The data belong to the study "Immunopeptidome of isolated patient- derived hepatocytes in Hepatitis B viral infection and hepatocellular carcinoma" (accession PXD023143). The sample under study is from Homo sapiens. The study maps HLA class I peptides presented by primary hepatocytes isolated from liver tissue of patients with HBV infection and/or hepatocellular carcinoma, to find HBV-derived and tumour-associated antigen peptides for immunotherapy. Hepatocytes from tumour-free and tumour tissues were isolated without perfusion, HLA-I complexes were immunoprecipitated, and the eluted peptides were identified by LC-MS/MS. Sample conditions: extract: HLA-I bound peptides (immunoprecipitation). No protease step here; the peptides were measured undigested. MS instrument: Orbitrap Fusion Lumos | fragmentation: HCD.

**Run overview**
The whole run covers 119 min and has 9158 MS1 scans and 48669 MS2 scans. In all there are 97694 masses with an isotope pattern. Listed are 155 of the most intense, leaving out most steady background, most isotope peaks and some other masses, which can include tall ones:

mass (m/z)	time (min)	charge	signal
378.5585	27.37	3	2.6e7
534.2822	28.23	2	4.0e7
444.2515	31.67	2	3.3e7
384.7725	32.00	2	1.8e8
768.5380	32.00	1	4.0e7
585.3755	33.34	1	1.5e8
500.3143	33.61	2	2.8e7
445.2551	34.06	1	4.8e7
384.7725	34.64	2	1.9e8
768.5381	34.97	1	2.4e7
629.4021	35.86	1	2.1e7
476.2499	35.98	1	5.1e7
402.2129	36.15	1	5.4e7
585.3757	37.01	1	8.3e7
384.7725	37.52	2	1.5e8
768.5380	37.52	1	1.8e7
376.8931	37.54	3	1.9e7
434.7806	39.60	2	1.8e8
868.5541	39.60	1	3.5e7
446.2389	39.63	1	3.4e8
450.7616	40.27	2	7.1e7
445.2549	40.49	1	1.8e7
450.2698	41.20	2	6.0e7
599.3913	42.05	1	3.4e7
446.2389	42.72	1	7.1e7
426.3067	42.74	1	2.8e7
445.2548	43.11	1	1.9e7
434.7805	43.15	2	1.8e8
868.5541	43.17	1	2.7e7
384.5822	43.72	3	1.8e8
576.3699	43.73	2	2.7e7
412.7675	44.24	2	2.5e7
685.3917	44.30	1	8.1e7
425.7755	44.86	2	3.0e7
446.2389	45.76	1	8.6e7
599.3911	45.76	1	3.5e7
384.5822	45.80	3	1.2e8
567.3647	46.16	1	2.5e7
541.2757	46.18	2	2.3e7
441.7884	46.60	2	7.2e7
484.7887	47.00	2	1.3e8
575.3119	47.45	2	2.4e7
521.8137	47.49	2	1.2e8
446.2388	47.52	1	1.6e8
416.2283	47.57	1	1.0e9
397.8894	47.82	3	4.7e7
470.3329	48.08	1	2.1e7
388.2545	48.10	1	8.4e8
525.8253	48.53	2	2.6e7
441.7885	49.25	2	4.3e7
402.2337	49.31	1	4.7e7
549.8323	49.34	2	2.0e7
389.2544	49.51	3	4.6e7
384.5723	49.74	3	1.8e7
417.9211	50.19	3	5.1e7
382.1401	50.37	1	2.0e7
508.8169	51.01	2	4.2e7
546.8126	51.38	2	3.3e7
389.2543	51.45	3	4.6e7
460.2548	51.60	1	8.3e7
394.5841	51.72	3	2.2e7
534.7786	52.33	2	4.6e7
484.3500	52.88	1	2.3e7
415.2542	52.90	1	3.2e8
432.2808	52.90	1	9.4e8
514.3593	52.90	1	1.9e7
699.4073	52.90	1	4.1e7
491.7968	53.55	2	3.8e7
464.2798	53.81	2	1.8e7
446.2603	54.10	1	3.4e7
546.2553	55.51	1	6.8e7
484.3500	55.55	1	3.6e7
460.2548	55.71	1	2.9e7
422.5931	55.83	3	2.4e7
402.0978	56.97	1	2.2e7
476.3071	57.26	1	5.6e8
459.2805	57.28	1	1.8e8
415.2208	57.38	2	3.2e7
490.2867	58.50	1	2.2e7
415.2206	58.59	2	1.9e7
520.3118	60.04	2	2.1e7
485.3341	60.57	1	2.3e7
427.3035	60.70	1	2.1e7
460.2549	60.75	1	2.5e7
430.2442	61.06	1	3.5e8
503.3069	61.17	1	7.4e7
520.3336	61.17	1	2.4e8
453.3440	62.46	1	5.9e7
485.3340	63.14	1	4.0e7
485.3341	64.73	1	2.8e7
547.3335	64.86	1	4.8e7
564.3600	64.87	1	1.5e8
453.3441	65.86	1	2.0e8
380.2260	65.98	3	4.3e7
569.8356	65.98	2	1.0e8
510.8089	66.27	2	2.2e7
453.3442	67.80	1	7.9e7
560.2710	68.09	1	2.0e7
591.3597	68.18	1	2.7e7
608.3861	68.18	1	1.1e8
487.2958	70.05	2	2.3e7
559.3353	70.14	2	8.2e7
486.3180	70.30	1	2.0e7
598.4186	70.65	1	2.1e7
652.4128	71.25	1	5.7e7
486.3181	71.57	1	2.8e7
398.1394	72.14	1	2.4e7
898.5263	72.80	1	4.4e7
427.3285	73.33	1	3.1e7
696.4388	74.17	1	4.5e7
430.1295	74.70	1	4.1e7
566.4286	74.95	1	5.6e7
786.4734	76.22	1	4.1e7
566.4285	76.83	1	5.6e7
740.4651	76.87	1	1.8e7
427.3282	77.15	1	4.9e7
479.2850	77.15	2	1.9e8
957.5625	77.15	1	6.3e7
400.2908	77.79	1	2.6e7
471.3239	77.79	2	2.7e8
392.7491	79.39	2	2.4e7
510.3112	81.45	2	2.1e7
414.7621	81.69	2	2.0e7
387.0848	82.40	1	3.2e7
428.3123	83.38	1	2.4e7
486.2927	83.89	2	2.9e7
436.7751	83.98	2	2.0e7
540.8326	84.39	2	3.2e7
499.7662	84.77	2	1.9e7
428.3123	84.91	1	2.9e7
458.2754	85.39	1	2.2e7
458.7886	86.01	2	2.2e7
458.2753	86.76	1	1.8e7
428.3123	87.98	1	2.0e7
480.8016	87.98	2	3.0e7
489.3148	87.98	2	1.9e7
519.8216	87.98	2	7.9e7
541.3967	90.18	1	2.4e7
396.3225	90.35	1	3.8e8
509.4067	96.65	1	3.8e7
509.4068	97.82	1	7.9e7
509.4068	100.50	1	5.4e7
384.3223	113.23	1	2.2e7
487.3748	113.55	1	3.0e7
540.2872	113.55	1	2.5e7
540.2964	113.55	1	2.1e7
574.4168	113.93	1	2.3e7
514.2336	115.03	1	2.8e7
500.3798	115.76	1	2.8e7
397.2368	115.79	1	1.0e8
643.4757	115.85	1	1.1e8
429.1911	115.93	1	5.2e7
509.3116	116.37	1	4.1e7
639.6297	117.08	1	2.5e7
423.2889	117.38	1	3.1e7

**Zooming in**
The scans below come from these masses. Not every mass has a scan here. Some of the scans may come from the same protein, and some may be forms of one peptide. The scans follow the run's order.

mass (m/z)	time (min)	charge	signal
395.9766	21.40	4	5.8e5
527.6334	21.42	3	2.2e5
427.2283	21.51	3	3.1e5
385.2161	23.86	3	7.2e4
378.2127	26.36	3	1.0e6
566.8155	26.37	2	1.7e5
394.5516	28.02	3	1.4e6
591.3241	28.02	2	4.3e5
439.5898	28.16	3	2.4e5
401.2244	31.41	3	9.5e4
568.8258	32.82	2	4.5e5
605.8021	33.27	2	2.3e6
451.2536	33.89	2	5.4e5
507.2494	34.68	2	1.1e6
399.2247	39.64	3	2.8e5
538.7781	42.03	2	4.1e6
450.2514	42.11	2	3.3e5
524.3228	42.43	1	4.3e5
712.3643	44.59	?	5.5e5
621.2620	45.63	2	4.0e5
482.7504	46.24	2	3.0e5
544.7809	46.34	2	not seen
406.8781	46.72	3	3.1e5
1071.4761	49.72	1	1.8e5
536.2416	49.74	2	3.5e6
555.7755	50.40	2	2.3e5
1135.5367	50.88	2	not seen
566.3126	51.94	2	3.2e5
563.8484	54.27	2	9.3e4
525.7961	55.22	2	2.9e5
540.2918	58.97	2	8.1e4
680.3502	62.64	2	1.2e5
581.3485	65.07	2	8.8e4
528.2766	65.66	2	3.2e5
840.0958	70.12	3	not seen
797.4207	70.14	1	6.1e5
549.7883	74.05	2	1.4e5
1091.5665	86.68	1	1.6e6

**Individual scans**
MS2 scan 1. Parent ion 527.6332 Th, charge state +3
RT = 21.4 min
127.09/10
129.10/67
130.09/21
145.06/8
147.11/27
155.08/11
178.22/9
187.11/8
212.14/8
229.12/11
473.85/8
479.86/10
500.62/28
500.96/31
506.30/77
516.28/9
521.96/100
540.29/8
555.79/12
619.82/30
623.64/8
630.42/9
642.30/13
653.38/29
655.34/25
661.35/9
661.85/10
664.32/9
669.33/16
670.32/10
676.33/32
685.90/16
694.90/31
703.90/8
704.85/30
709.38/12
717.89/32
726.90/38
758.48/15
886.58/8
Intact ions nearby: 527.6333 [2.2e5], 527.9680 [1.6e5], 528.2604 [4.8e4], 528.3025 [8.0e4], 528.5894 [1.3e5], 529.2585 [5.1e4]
Ion assignments: y1-H2O = 129.10; y1-NH3 = 130.09; y1 = 147.11; b2-CH4SO = 212.14; precursor-CH4SO+++ = 506.30; precursor-NH3+++ = 521.96; b8++ = 540.29; y5 = 630.42; y10++ = 653.38; b10++ = 661.35; b10++ isotope = 661.85; y11-CH4SO++ = 694.90; b11-NH3++ = 709.38; b11++ = 717.89; y11++ = 726.90; y6 = 758.48; y7 = 886.58
Suggested sequence: KM[+15.9949]YQQKQKELLK (prob. 99%)
Source protein: ATP-binding cassette sub-family F member 1 (ABCF1, Q8NE71)

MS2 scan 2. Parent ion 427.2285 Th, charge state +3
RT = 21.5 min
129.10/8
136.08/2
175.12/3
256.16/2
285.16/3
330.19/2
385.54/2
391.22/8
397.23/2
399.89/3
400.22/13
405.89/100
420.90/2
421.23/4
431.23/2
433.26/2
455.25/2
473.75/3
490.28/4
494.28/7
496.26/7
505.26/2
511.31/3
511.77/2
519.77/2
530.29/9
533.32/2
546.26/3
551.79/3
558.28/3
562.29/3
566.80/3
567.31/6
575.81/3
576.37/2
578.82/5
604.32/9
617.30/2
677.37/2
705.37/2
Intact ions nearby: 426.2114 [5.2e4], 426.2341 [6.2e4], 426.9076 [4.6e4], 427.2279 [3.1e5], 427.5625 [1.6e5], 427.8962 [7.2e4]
Ion assignments: immonium Y = 136.08; y1 = 175.12; precursor-CH4SO+++ = 405.89; precursor-H2O+++ = 421.23; b3 = 433.26; b4 = 490.28; y4-CH4SO = 511.31; y9-CH4SO++ = 530.29; y4-NH3 = 558.28; y9++ = 562.29; b5 = 604.32; a6 = 677.37; b6 = 705.37
Suggested sequence: RLYGNTPM[+15.9949]RR (prob. 90%)
Source protein: Bridge-like lipid transfer protein family member 2 (BLTP2, Q14667)

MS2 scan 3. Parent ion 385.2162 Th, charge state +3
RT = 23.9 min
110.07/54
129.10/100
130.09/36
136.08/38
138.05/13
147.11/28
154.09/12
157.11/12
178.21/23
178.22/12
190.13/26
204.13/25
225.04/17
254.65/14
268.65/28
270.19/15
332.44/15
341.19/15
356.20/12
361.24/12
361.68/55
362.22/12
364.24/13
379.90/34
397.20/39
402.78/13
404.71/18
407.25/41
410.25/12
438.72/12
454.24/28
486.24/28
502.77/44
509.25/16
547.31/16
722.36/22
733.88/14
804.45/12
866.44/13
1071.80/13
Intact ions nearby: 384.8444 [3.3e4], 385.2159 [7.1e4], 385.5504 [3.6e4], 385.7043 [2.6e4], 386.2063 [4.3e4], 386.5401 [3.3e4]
Ion assignments: immonium H = 110.07; y1-H2O = 129.10; y1-NH3 = 130.09; y1 = 147.11; b3++ = 204.13; b4++ = 268.65; b2 = 270.19; y3 = 361.24; b6++ = 361.68; b7++ = 397.20; b3 = 407.25; b8-H2O++ = 438.72; y5 = 547.31; b6 = 722.36; y8-H2O = 866.44
Suggested sequence: RLHEADATLK (prob. 99%)
Source protein: Golgin subfamily A member 5 (GOLGA5, Q8TBA6)

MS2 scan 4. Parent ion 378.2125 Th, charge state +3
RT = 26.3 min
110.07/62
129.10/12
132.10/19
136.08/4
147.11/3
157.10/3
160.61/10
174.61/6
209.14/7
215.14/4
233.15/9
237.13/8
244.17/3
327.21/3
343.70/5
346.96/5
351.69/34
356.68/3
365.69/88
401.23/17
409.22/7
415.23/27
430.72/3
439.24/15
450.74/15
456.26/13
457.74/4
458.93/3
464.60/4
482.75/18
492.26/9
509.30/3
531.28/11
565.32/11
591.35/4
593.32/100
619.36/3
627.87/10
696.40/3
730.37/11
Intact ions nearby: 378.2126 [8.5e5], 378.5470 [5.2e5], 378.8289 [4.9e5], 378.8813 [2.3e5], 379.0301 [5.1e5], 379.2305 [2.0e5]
Ion assignments: immonium H = 110.07; y1 = 132.10; HV-CO internal = 209.14; y2-H2O = 215.14; y2 = 233.15; HV internal = 237.13; b3 = 327.21; b6-H2O++ = 356.68; b6++ = 365.69; HVAT internal = 409.22; b7++ = 415.23; b8++ = 450.74; b4 = 456.26; b9-H2O++ = 492.26; a5 = 565.32; b5 = 593.32; b6 = 730.37
Suggested sequence: RVAEHHVATL (prob. 99%)
Source protein: Cell division cycle protein 20 homolog (CDC20, Q12834)

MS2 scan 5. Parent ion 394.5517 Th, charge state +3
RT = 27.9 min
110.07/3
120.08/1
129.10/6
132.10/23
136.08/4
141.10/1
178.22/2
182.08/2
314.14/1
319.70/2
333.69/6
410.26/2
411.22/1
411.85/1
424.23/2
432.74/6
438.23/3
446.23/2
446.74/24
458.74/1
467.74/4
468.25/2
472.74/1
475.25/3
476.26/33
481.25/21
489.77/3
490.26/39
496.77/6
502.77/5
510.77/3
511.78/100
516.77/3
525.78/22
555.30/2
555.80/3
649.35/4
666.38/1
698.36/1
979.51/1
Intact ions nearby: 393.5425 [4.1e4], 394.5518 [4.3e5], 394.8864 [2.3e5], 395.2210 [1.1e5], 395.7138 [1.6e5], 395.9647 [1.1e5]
Ion assignments: y1 = 132.10; a2 = 141.10; PES internal = 314.14; b6++ = 333.69; b8-NH3++ = 438.23; b8++ = 446.74; b9-H2O++ = 481.25; b9++ = 490.26; b10-H2O++ = 516.77; b10++ = 525.78; y10++ = 555.80; b6-NH3 = 649.35; b6 = 666.38; b9 = 979.51
Suggested sequence: APRGQRPESAL (prob. 99%)
Source protein: Proteasome subunit beta type-8 (PSMB8, P28062)

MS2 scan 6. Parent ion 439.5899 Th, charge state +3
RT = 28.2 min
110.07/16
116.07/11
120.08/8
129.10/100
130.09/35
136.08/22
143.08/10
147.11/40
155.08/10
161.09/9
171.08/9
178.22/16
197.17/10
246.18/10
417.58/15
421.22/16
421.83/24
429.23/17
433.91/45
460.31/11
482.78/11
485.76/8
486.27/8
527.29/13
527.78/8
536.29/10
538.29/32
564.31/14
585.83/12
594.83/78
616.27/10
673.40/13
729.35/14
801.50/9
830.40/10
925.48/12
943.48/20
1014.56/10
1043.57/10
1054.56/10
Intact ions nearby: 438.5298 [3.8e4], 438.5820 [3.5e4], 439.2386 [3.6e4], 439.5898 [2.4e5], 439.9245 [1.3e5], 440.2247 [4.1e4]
Ion assignments: y1-H2O = 129.10; y1-NH3 = 130.09; y1 = 147.11; y2 = 246.18; b7++ = 429.23; precursor-NH3+++ = 433.91; y4 = 460.31; b9-H2O++ = 527.29; b9-NH3++ = 527.78; b9++ = 536.29; y9++ = 538.29; b10++ = 585.83; y10++ = 594.83; b9-NH3 = 1054.56
Suggested sequence: KLQERSDLTVK (prob. 99%)
Source protein: Serine palmitoyltransferase 1 (SPTLC1, O15269)

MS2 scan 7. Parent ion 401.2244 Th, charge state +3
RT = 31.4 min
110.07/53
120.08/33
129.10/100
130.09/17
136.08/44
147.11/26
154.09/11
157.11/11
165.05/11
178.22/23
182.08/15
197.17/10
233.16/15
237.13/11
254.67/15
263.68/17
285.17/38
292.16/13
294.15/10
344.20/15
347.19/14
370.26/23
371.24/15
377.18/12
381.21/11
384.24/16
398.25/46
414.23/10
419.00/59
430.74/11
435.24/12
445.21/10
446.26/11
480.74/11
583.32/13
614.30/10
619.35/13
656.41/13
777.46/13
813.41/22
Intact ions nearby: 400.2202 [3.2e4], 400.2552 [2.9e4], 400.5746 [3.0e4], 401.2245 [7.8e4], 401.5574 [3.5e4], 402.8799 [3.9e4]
Ion assignments: immonium H = 110.07; immonium F = 120.08; y1-H2O = 129.10; y1-NH3 = 130.09; y1 = 147.11; y5++ = 292.16; y3 = 347.19; y4 = 446.26; y8++ = 480.74; y5 = 583.32; b5 = 619.35; y7 = 813.41
Suggested sequence: KLFTEHVAEK (prob. 99%)
Source protein: CDK2-associated and cullin domain-containing protein 1 (CACUL1, Q86Y37)

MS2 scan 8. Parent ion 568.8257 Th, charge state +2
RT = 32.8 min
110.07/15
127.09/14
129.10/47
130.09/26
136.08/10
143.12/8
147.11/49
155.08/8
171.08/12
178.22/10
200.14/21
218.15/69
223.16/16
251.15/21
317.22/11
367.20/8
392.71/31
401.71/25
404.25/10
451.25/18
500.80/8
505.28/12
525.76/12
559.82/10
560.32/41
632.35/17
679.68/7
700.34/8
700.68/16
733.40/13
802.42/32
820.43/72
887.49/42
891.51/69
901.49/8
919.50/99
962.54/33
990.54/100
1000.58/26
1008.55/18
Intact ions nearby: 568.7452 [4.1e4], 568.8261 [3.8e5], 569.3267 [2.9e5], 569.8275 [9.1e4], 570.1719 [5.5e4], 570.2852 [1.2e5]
Ion assignments: y1-H2O = 129.10; y1-NH3 = 130.09; immonium Y = 136.08; y1 = 147.11; y2-H2O = 200.14; y2 = 218.15; y3 = 317.22; b6++ = 367.20; b7-H2O++ = 401.71; y4 = 404.25; b8-H2O++ = 451.25; precursor-H2O++ = 559.82; precursor-NH3++ = 560.32; b5 = 632.35; b6 = 733.40; b7-H2O = 802.42; b7 = 820.43; a8 = 891.51; b8-H2O = 901.49; b8 = 919.50; a9 = 962.54; b9 = 990.54
Suggested sequence: RLQAYTSVAK (prob. 99%)
Source protein: Nck-associated protein 1-like (NCKAP1L, P55160)

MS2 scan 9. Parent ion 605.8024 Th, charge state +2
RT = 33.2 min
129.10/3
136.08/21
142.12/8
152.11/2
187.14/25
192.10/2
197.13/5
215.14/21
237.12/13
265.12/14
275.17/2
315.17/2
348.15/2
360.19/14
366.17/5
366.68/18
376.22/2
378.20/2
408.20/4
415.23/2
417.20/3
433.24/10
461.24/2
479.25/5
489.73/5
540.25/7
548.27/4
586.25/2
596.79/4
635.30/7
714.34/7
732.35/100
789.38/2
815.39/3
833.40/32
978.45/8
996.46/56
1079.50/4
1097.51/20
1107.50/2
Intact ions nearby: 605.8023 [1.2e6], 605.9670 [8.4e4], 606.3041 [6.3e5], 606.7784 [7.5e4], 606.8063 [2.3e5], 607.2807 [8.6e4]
Ion assignments: y1-H2O = 129.10; immonium Y = 136.08; a2 = 187.14; b2-H2O = 197.13; b2 = 215.14; TY-CO internal = 237.12; TY internal = 265.12; y2 = 275.17; TYT-H2O internal = 348.15; b3-H2O = 360.19; TYT internal = 366.17; y7++ = 366.68; y3 = 376.22; b3 = 378.20; y8-H2O++ = 408.20; y4-H2O = 415.23; y8++ = 417.20; y4 = 433.24; b4-H2O = 461.24; b4 = 479.25; y9-H2O++ = 489.73; y10-H2O++ = 540.25; y5 = 548.27; PSDGTQ internal = 586.25; precursor-H2O++ = 596.79; y6 = 635.30; y7-H2O = 714.34; y7 = 732.35; y8-H2O = 815.39; y8 = 833.40; y9-H2O = 978.45; y9 = 996.46; y10-H2O = 1079.50; y10 = 1097.51
Suggested sequence: ITYTPSDGTQK (prob. 99%)
Source protein: Isocitrate dehydrogenase [NADP] cytoplasmic (IDH1, O75874)

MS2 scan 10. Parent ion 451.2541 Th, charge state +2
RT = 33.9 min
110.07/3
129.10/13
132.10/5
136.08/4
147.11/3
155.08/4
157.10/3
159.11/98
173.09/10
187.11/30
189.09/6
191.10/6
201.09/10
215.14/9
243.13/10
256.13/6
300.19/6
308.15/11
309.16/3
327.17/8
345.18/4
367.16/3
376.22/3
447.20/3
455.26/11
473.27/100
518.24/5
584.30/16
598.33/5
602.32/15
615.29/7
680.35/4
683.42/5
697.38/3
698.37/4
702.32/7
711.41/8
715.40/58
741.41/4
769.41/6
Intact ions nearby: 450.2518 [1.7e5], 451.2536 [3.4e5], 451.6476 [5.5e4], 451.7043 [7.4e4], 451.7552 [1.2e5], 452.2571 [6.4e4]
Ion assignments: y1-H2O = 129.10; y1 = 147.11; PG internal = 155.08; a2 = 159.11; TA internal = 173.09; b2 = 187.11; LE-CO internal = 215.14; LE internal = 243.13; PGT internal = 256.13; b3 = 300.19; PGTA internal = 327.17; y4 = 376.22; y5-H2O = 455.26; y5 = 473.27; y6-H2O = 584.30; y6 = 602.32; y7-NH3 = 698.37; y7 = 715.40
Suggested sequence: SVLEPGTAK (prob. 99%)
Source protein: C2 domain-containing protein 2 (C2CD2, Q9Y426)
Further peaks fit a co-eluting peptide: AESPAGHSF, 2+, precursor 451.70. Ions: b2 = 201.09; y4 = 447.20; y5 = 518.24; y6 = 615.29; y7 = 702.32

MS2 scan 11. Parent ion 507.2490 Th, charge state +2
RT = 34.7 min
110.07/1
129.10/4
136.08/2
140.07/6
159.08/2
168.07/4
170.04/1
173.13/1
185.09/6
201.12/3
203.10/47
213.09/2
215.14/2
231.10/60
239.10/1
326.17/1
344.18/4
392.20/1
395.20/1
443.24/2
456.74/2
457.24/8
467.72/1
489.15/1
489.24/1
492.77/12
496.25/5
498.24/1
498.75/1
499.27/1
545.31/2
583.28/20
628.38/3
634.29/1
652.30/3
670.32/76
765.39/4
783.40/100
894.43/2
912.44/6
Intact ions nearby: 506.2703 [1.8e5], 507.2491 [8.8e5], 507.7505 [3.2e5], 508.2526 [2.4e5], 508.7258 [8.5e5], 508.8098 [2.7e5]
Ion assignments: immonium Y = 136.08; LS-CO internal = 173.13; LS internal = 201.12; a2 = 203.10; b2-H2O = 213.09; b2 = 231.10; y2 = 239.10; b3-H2O = 326.17; b3 = 344.18; y7++ = 392.20; y3 = 395.20; y4 = 496.25; precursor-H2O++ = 498.24; y5 = 583.28; y6-H2O = 652.30; y6 = 670.32; y7-H2O = 765.39; y7 = 783.40; y8-H2O = 894.43; y8 = 912.44
Suggested sequence: TELSSTRGY (prob. 99%)
Source protein: C-reactive protein (CRP, P02741)

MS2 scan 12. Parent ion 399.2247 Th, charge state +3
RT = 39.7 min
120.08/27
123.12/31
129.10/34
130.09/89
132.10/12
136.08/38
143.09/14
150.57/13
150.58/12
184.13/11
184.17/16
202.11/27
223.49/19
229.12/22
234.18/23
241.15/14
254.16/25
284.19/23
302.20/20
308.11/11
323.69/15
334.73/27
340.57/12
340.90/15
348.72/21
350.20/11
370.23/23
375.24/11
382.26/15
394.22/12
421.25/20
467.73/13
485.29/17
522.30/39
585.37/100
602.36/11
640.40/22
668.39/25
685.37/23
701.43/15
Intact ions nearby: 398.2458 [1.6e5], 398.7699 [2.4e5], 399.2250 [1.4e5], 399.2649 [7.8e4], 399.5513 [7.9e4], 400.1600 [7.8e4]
Ion assignments: immonium F = 120.08; immonium Y = 136.08; b2 = 254.16; b3 = 382.26; y3 = 421.25; y4 = 522.30; y5 = 685.37
Suggested sequence: RPKEYTVRF (prob. 99%)
Source protein: ATP-binding cassette sub-family F member 1 (ABCF1, Q8NE71)

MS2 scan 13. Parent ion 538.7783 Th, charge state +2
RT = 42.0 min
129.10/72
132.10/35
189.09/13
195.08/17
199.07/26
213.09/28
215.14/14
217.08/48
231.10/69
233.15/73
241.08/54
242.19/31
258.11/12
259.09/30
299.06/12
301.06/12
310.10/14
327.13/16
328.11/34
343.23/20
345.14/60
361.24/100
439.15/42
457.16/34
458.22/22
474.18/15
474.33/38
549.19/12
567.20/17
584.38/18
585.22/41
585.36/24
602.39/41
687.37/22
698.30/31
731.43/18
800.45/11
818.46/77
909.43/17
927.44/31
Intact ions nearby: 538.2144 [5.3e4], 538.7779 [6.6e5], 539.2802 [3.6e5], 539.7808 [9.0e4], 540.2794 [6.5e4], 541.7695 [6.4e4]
Ion assignments: y1 = 132.10; ES-CO internal = 189.09; ES-H2O internal = 199.07; y2-H2O = 215.14; ES internal = 217.08; a2 = 231.10; y2 = 233.15; b2-H2O = 241.08; IK internal = 242.19; EQ internal = 258.11; b2 = 259.09; SEQ-H2O internal = 327.13; b3-H2O = 328.11; y3-H2O = 343.23; SEQ internal = 345.14; y3 = 361.24; b4-H2O = 457.16; SEQI internal = 458.22; ESEQ internal = 474.18; y4 = 474.33; y5-H2O = 584.38; b5-H2O = 585.22; y5-NH3 = 585.36; y5 = 602.39; b6-H2O = 698.30; y6 = 731.43; y7-H2O = 800.45; y7 = 818.46; b8-H2O = 927.44
Suggested sequence: EESEQIKTL (prob. 99%)
Source protein: Keratin, type II cytoskeletal 7 (KRT7, P08729) (or a close relative)

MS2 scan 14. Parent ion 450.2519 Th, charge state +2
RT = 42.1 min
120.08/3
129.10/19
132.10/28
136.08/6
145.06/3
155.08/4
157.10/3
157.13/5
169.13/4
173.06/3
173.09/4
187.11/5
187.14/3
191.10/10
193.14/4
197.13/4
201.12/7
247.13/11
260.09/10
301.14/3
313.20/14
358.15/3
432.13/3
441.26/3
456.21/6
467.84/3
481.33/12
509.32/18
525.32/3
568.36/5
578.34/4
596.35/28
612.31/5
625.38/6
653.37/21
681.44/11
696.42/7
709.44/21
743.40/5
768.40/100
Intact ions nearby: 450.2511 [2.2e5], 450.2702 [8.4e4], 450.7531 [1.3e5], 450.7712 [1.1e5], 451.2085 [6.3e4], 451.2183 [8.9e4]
Ion assignments: a2 = 129.10; y1 = 132.10; SG internal = 145.06; b2 = 157.10; PV-CO internal = 169.13; GD internal = 173.06; VS internal = 187.11; PV internal = 197.13; y2 = 247.13; SGD internal = 260.09; b3 = 313.20; PVSGD internal = 456.21; a5 = 481.33; b5 = 509.32; a6 = 568.36; b6-H2O = 578.34; b6 = 596.35; a7 = 625.38; b7 = 653.37; y7 = 743.40; b8 = 768.40
Suggested sequence: GVRPVSGDL (prob. 99%)
Source protein: Inner nuclear membrane protein Man1 (LEMD3, Q9Y2U8)

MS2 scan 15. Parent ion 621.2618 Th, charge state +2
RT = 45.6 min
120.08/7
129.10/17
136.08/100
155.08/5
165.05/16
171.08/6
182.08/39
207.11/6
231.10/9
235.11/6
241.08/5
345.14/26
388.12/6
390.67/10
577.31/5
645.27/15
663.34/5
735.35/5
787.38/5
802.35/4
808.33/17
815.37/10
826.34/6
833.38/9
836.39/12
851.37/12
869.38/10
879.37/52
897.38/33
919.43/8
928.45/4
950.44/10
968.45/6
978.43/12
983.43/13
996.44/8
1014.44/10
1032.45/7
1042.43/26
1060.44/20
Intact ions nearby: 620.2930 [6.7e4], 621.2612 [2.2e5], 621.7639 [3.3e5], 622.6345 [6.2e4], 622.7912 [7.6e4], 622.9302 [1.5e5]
Ion assignments: immonium Y = 136.08; y1 = 182.08; YA-CO internal = 207.11; a2 = 231.10; YA internal = 235.11; b2-H2O = 241.08; y2 = 345.14; b3-H2O = 388.12; b5-H2O = 645.27; y5 = 735.35; b6-H2O = 808.33; b6 = 826.34; b7-CH4SO = 833.38; y6 = 836.39; a7 = 869.38; b7-H2O = 879.37; b7 = 897.38; y7-CH4SO = 919.43; y7 = 983.43; b8-CH4SO = 996.44; a8 = 1032.45; b8-H2O = 1042.43; b8 = 1060.44
Suggested sequence: EEM[+15.9949]TRYAYY (prob. 99%)
Source protein: Phosphatidylcholine translocator ABCB4 (ABCB4, P21439)

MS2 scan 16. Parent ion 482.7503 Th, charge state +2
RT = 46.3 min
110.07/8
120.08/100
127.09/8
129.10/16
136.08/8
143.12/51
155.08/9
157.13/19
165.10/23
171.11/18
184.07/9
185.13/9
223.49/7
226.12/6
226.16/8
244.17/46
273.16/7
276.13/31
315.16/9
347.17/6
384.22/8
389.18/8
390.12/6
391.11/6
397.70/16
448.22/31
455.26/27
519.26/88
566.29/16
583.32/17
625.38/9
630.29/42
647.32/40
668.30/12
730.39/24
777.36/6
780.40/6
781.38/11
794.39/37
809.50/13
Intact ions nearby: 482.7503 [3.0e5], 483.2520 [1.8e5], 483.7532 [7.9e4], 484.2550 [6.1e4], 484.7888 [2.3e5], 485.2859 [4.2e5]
Ion assignments: immonium F = 120.08; y1-H2O = 129.10; a2 = 143.12; b2 = 171.11; y2-H2O = 226.16; y2 = 244.17; FQ internal = 276.13; FQA internal = 347.17; y4-CH4SO = 384.22; y7-NH3++ = 389.18; y7++ = 397.70; y4 = 448.22; y5-CH4SO = 455.26; y5 = 519.26; y6-CH4SO = 583.32; y6-NH3 = 630.29; y6 = 647.32; y7-CH4SO = 730.39; y7-NH3 = 777.36; y7 = 794.39
Suggested sequence: GLFQAGM[+15.9949]PK (prob. 99%)
Source protein: WAS/WASL-interacting protein family member 1 (WIPF1, O43516)

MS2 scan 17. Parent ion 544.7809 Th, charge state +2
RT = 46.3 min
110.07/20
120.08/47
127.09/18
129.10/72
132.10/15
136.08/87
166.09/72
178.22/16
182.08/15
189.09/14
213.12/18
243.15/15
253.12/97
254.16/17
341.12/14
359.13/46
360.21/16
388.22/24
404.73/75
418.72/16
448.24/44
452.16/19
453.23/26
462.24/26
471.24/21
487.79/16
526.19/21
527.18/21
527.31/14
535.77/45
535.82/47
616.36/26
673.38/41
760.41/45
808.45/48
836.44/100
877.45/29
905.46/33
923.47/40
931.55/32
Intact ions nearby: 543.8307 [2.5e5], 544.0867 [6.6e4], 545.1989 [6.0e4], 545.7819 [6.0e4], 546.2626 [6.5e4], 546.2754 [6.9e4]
Ion assignments: immonium F = 120.08; immonium Y = 136.08; y1 = 166.09; y2 = 253.12; b2 = 254.16; b7++ = 418.72; b8-H2O++ = 453.23; b8++ = 462.24; b4-H2O = 527.31; precursor-H2O++ = 535.77; b5 = 616.36; b6 = 673.38; a7 = 808.45; b7 = 836.44; b8-H2O = 905.46; b8 = 923.47
Suggested sequence: RPKYAGYSF (prob. 99%)
Source protein: Mitogen-activated protein kinase 8 (MAPK8, P45983)

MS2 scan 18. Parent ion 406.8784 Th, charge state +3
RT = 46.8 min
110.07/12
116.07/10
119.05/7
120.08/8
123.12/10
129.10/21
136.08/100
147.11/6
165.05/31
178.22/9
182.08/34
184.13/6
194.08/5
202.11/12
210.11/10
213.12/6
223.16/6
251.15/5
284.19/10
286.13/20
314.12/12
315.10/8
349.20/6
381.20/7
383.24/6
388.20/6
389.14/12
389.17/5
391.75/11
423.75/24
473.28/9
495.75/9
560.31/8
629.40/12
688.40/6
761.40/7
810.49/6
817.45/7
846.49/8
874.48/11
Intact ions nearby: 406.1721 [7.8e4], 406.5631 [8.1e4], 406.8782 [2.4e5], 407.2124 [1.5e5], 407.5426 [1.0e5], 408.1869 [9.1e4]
Ion assignments: immonium Y = 136.08; y1 = 182.08; b6++ = 381.20; b6 = 761.40; b7-CH4SO = 810.49; a7 = 846.49; b7 = 874.48
Suggested sequence: KM[+15.9949]LRDTLYY (prob. 90%)
Source protein: Phosphatidylinositol 4-kinase alpha (PI4KA, P42356)

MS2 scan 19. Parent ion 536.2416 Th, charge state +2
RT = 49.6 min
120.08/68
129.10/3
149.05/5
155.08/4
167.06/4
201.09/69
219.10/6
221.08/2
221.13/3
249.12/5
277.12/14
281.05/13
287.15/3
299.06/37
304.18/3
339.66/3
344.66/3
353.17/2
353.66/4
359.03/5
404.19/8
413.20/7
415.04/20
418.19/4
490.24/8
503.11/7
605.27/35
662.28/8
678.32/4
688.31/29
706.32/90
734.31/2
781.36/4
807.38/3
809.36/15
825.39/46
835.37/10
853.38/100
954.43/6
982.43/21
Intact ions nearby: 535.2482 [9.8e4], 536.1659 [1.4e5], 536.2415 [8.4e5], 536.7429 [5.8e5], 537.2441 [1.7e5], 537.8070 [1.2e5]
Ion assignments: immonium F = 120.08; y2-H2O = 201.09; y2 = 219.10; TF-CO internal = 221.13; TF internal = 249.12; FE internal = 277.12; b2-NH3 = 287.15; b2 = 304.18; b6-H2O++ = 344.66; b6++ = 353.66; b7-H2O++ = 418.19; b4 = 490.24; b5 = 605.27; a6 = 678.32; b6-H2O = 688.31; b6 = 706.32; a7 = 825.39; b7-H2O = 835.37; b7 = 853.38; a8 = 954.43; b8 = 982.43
Suggested sequence: FRADDTFEA (prob. 99%)
Source protein: Elongin-B (ELOB, Q15370)

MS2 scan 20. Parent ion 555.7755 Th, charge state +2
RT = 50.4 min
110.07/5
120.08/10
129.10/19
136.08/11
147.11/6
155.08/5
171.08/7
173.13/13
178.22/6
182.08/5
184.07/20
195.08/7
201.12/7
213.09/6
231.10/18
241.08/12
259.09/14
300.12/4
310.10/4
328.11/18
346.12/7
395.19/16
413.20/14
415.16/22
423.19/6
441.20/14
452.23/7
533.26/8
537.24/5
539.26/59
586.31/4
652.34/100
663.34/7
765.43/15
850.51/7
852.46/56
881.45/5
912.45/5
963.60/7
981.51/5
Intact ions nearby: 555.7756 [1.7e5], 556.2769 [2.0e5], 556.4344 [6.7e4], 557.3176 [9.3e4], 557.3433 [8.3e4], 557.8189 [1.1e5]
Ion assignments: immonium Y = 136.08; SI-CO internal = 173.13; y1 = 182.08; SI internal = 201.12; a2 = 231.10; b2-H2O = 241.08; b2 = 259.09; b3-H2O = 328.11; b3 = 346.12; b4-H2O = 441.20; y3 = 452.23; y4 = 539.26; y5 = 652.34; y6 = 765.43; y7 = 852.46; b8-NH3 = 912.45; y8 = 981.51
Suggested sequence: EESILSRNY (prob. 99%)
Source protein: Coiled-coil domain-containing protein 69 (CCDC69, A6NI79)

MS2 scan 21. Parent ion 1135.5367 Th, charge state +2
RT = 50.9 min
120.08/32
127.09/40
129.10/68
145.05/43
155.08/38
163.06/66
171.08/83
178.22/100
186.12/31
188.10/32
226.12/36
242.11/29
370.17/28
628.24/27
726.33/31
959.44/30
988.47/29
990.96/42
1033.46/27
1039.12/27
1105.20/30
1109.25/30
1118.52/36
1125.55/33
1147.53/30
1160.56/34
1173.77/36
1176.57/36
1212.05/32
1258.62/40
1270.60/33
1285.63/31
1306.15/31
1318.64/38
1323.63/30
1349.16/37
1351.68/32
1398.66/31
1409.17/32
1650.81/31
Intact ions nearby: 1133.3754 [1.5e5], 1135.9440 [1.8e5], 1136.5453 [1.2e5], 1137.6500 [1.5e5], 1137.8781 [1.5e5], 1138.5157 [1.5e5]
Ion assignments: no assignments
Suggested sequence: unknown

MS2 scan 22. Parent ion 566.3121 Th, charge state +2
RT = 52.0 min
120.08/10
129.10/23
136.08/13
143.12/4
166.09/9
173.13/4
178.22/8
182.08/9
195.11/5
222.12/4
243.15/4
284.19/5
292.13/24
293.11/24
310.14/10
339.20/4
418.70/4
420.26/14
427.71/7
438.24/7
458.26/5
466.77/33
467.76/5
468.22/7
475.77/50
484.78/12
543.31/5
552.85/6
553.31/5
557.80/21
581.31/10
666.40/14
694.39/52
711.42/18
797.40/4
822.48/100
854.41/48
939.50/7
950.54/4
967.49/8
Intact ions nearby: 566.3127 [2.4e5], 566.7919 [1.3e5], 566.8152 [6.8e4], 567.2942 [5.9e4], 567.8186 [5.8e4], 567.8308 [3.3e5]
Ion assignments: immonium Y = 136.08; y1 = 182.08; y2-H2O = 292.13; y2-NH3 = 293.11; y2 = 310.14; y3 = 438.24; b8-H2O++ = 466.77; b4 = 468.22; b8++ = 475.77; a5 = 553.31; precursor-NH3++ = 557.80; b5 = 581.31; a6 = 666.40; b6 = 694.39; b7 = 822.48; b8 = 950.54
Suggested sequence: [-17.0265]-QEARILKQY (prob. 99%)
Source protein: Tyrosine-protein kinase Fes/Fps (FES, P07332)

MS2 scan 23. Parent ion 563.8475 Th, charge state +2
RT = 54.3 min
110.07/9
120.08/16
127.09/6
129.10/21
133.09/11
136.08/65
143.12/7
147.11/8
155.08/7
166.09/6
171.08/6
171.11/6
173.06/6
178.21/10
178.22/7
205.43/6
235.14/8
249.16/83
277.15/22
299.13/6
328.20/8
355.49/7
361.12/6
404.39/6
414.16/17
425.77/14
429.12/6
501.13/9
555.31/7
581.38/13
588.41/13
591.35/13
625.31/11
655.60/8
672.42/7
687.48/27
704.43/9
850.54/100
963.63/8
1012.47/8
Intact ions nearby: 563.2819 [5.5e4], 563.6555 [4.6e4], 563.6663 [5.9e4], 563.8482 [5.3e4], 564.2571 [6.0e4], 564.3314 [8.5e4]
Ion assignments: y1-H2O = 129.10; immonium Y = 136.08; y1 = 147.11; a2 = 249.16; b2 = 277.15; y7++ = 425.77; y5 = 588.41; y6 = 687.48; y7 = 850.54; y8 = 963.63
Suggested sequence: YLYVTKVLK (prob. 99%)
Source protein: ER lumen protein-retaining receptor 3 (KDELR3, O43731)

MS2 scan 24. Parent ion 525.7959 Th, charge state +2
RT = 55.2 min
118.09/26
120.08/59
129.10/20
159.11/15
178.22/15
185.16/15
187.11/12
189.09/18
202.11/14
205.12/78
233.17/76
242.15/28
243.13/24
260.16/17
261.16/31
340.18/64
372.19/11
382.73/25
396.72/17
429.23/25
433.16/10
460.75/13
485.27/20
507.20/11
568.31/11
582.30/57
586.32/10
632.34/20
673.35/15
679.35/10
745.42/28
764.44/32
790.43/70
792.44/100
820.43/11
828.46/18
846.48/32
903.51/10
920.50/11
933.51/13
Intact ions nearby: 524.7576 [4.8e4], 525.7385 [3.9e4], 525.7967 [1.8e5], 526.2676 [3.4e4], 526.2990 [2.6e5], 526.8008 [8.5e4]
Ion assignments: y1 = 118.09; immonium F = 120.08; y2-H2O = 187.11; TS internal = 189.09; y2 = 205.12; a2 = 233.17; EI internal = 243.13; b2 = 261.16; NKE internal = 372.19; LNKE internal = 485.27; b5 = 632.34; b6 = 745.42; y7 = 790.43; b7-H2O = 828.46; b7 = 846.48; y8 = 903.51; b8 = 933.51
Suggested sequence: FLNKEITSV (prob. 99%)
Source protein: Translation initiation factor eIF2B subunit delta (EIF2B4, Q9UI10)

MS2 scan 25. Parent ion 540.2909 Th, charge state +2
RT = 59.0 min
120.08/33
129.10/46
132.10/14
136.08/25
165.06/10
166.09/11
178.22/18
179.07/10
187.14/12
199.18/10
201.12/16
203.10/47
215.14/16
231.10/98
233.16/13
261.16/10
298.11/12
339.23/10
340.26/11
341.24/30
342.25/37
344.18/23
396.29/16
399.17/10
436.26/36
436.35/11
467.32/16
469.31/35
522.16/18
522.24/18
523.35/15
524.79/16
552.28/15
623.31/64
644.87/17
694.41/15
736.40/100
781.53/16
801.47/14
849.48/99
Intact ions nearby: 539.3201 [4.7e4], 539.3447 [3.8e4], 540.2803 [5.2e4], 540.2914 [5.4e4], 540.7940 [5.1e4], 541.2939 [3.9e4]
Ion assignments: immonium F = 120.08; y1 = 166.09; a2 = 203.10; b2 = 231.10; b3 = 344.18; y4 = 552.28; y5 = 623.31; y6 = 736.40; y7 = 849.48
Suggested sequence: TEILAERTF (prob. 99%)
Source protein: TBC1 domain family member 8 (TBC1D8, O95759)

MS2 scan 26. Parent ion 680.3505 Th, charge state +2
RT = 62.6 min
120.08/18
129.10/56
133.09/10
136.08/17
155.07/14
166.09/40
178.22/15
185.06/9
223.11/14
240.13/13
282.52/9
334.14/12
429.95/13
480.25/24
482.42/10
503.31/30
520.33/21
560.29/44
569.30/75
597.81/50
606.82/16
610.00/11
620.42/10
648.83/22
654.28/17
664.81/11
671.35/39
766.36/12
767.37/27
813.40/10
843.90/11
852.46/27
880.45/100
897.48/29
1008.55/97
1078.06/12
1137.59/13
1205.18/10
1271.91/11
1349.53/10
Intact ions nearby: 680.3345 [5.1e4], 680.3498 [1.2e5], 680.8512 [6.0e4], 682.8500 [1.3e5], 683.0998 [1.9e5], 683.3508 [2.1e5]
Ion assignments: immonium F = 120.08; y1 = 166.09; y2 = 223.11; y3-H2O = 334.14; y4 = 480.25; b9-H2O++ = 560.29; b9++ = 569.30; b10++ = 597.81; b5 = 654.28; precursor-H2O++ = 671.35; b6 = 767.37; a7 = 852.46; b7 = 880.45; b8 = 1008.55; b9 = 1137.59
Suggested sequence: [-17.0265]-QEQERLLKEGF (prob. 99%)
Source protein: Guanylate-binding protein 2 (GBP2, P32456)

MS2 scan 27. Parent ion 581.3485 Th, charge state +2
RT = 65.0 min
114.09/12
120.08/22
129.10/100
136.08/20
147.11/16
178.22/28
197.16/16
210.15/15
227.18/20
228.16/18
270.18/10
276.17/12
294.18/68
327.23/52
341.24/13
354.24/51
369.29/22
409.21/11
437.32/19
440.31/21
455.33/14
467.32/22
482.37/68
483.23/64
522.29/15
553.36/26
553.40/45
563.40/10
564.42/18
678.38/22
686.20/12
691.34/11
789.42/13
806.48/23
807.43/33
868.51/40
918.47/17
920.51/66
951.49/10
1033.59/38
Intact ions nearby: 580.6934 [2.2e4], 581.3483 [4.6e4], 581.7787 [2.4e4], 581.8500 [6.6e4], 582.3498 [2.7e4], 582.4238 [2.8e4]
Ion assignments: immonium F = 120.08; y1-H2O = 129.10; y1 = 147.11; GVL internal = 270.18; y2-H2O = 276.17; y2 = 294.18; y3 = 409.21; y4 = 522.29; y6 = 678.38; y7-H2O = 789.42; y7 = 807.43; b8 = 868.51; y8 = 920.51; y9 = 1033.59
Suggested sequence: KLIEGVLDFK (prob. 99%)
Source protein: Carnitine O-acetyltransferase (CRAT, P43155)

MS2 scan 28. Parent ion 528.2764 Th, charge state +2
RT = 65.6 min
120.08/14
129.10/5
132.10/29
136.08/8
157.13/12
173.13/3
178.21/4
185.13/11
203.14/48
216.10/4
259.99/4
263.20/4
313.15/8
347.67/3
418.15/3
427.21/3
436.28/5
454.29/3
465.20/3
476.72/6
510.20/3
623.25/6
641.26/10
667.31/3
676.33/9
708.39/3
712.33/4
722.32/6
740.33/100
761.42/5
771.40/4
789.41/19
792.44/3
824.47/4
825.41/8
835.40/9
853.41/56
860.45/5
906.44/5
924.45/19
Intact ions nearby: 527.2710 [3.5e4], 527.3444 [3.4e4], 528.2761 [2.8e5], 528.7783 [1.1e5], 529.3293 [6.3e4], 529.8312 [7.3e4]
Ion assignments: y1 = 132.10; immonium Y = 136.08; y2-H2O = 185.13; y2 = 203.14; b7++ = 427.21; YDSV internal = 465.20; b5-H2O = 623.25; b5 = 641.26; b6-CH4SO = 676.33; b6-H2O = 722.32; b6 = 740.33; b7-CH4SO = 789.41; a7 = 825.41; b7-H2O = 835.40; b7 = 853.41; b8-CH4SO = 860.45; b8-H2O = 906.44; b8 = 924.45
Suggested sequence: KM[+15.9949]YDSVLAL (prob. 99%)
Source protein: Claudin-7 (CLDN7, O95471)

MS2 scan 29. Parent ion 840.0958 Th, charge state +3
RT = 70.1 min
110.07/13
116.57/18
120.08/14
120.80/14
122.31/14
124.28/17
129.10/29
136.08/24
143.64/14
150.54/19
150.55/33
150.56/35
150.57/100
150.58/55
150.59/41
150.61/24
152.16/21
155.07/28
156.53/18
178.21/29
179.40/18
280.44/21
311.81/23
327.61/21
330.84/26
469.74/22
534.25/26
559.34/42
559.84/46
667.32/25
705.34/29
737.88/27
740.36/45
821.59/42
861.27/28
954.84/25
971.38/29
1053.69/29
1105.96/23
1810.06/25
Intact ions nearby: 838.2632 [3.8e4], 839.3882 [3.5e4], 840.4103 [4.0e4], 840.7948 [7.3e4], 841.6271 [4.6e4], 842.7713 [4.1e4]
Ion assignments: no assignments
Suggested sequence: no confident match

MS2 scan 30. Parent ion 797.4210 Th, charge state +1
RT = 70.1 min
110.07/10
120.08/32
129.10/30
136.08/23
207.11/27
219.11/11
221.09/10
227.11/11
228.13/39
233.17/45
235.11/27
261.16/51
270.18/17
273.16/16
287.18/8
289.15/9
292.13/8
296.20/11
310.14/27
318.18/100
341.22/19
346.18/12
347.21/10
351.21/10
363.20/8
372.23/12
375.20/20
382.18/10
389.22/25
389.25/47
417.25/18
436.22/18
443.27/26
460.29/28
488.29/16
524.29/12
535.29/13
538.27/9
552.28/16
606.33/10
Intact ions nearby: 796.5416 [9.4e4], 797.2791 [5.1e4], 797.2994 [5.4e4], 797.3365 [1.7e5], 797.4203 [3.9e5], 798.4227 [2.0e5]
Ion assignments: immonium F = 120.08; immonium Y = 136.08; GVA internal = 228.13; a2 = 233.17; b2 = 261.16; LGV internal = 270.18; y3-H2O = 292.13; y3 = 310.14; b3 = 318.18; LGVA internal = 341.22; a4 = 389.25; b4 = 417.25; a5 = 460.29; b5 = 488.29
Suggested sequence: FLGVAYGA (prob. 95%)
Source protein: ATP synthase F(0) complex subunit e, mitochondrial (ATP5ME, P56385)

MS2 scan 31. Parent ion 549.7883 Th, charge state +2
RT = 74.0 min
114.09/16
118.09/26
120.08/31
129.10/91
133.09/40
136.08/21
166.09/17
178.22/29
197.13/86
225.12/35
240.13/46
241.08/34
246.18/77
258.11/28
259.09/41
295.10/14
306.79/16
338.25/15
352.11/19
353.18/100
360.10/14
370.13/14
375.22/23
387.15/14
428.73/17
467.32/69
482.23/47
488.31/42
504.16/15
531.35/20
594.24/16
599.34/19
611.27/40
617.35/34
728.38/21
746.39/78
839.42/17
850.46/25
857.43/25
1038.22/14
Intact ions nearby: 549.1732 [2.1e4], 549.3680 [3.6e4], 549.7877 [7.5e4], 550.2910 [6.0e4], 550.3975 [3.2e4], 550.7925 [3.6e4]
Ion assignments: y1 = 118.09; a2 = 197.13; b2 = 225.12; EE-H2O internal = 241.08; y2 = 246.18; QE internal = 258.11; EE internal = 259.09; b3 = 353.18; y3 = 375.22; QEE internal = 387.15; y7-H2O++ = 428.73; b4 = 482.23; y4 = 488.31; b5-NH3 = 594.24; y5-H2O = 599.34; b5 = 611.27; y5 = 617.35; y6-H2O = 728.38; y6 = 746.39; y7-NH3 = 857.43
Suggested sequence: [-17.0265]-QLQEELEKV (prob. 99%)
Source protein: SEC23-interacting protein (SEC23IP, Q9Y6Y8)

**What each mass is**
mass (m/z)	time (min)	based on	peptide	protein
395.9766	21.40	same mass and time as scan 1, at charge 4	KM[+15.9949]YQQKQKELLK	ABCF1
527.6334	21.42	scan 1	KM[+15.9949]YQQKQKELLK	ABCF1
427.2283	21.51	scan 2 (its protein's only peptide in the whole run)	RLYGNTPM[+15.9949]RR	BLTP2 (rests on one peptide)
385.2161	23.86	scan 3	RLHEADATLK	GOLGA5
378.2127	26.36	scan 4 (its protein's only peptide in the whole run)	RVAEHHVATL	CDC20 (rests on one peptide)
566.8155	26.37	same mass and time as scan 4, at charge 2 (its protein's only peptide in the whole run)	RVAEHHVATL	CDC20 (rests on one peptide)
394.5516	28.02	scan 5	APRGQRPESAL	PSMB8
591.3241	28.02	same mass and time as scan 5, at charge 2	APRGQRPESAL	PSMB8
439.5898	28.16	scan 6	KLQERSDLTVK	SPTLC1
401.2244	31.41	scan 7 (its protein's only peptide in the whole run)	KLFTEHVAEK	CACUL1 (rests on one peptide)
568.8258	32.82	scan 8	RLQAYTSVAK	NCKAP1L
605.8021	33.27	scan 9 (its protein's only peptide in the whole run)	ITYTPSDGTQK	IDH1 (rests on one peptide)
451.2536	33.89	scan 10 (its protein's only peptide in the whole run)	SVLEPGTAK	C2CD2 (rests on one peptide)
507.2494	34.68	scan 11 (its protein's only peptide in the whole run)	TELSSTRGY	CRP (rests on one peptide)
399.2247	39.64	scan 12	RPKEYTVRF	ABCF1
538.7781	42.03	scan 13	EESEQIKTL	KRT7 (or a close relative)
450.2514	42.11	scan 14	GVRPVSGDL	LEMD3
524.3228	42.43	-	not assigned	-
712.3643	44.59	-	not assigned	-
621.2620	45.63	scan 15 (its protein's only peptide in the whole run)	EEM[+15.9949]TRYAYY	ABCB4 (rests on one peptide)
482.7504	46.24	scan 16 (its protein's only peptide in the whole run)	GLFQAGM[+15.9949]PK	WIPF1 (rests on one peptide)
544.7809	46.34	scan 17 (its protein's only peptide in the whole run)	RPKYAGYSF	MAPK8 (rests on one peptide)
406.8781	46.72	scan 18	KM[+15.9949]LRDTLYY	PI4KA
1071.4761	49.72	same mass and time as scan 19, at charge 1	FRADDTFEA	ELOB
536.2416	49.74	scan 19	FRADDTFEA	ELOB
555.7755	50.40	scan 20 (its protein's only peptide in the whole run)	EESILSRNY	CCDC69 (rests on one peptide)
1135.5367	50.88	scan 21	not assigned	-
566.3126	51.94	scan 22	[-17.0265]-QEARILKQY	FES
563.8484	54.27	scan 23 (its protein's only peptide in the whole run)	YLYVTKVLK	KDELR3 (rests on one peptide)
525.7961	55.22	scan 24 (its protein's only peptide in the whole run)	FLNKEITSV	EIF2B4 (rests on one peptide)
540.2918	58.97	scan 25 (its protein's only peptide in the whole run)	TEILAERTF	TBC1D8 (rests on one peptide)
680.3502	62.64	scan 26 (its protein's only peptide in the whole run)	[-17.0265]-QEQERLLKEGF	GBP2 (rests on one peptide)
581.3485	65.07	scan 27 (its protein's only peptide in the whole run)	KLIEGVLDFK	CRAT (rests on one peptide)
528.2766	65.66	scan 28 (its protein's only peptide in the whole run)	KM[+15.9949]YDSVLAL	CLDN7 (rests on one peptide)
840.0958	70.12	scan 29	not assigned	-
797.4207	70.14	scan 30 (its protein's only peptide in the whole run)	FLGVAYGA	ATP5ME (rests on one peptide)
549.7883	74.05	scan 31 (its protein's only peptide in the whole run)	[-17.0265]-QLQEELEKV	SEC23IP (rests on one peptide)
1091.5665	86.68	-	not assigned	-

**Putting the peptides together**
- Scans 1 and 12: 2 peptides of ATP-binding cassette sub-family F member 1 (ABCF1, Q8NE71). These scans cover residues 538-549 and 604-612 of its 845 residues.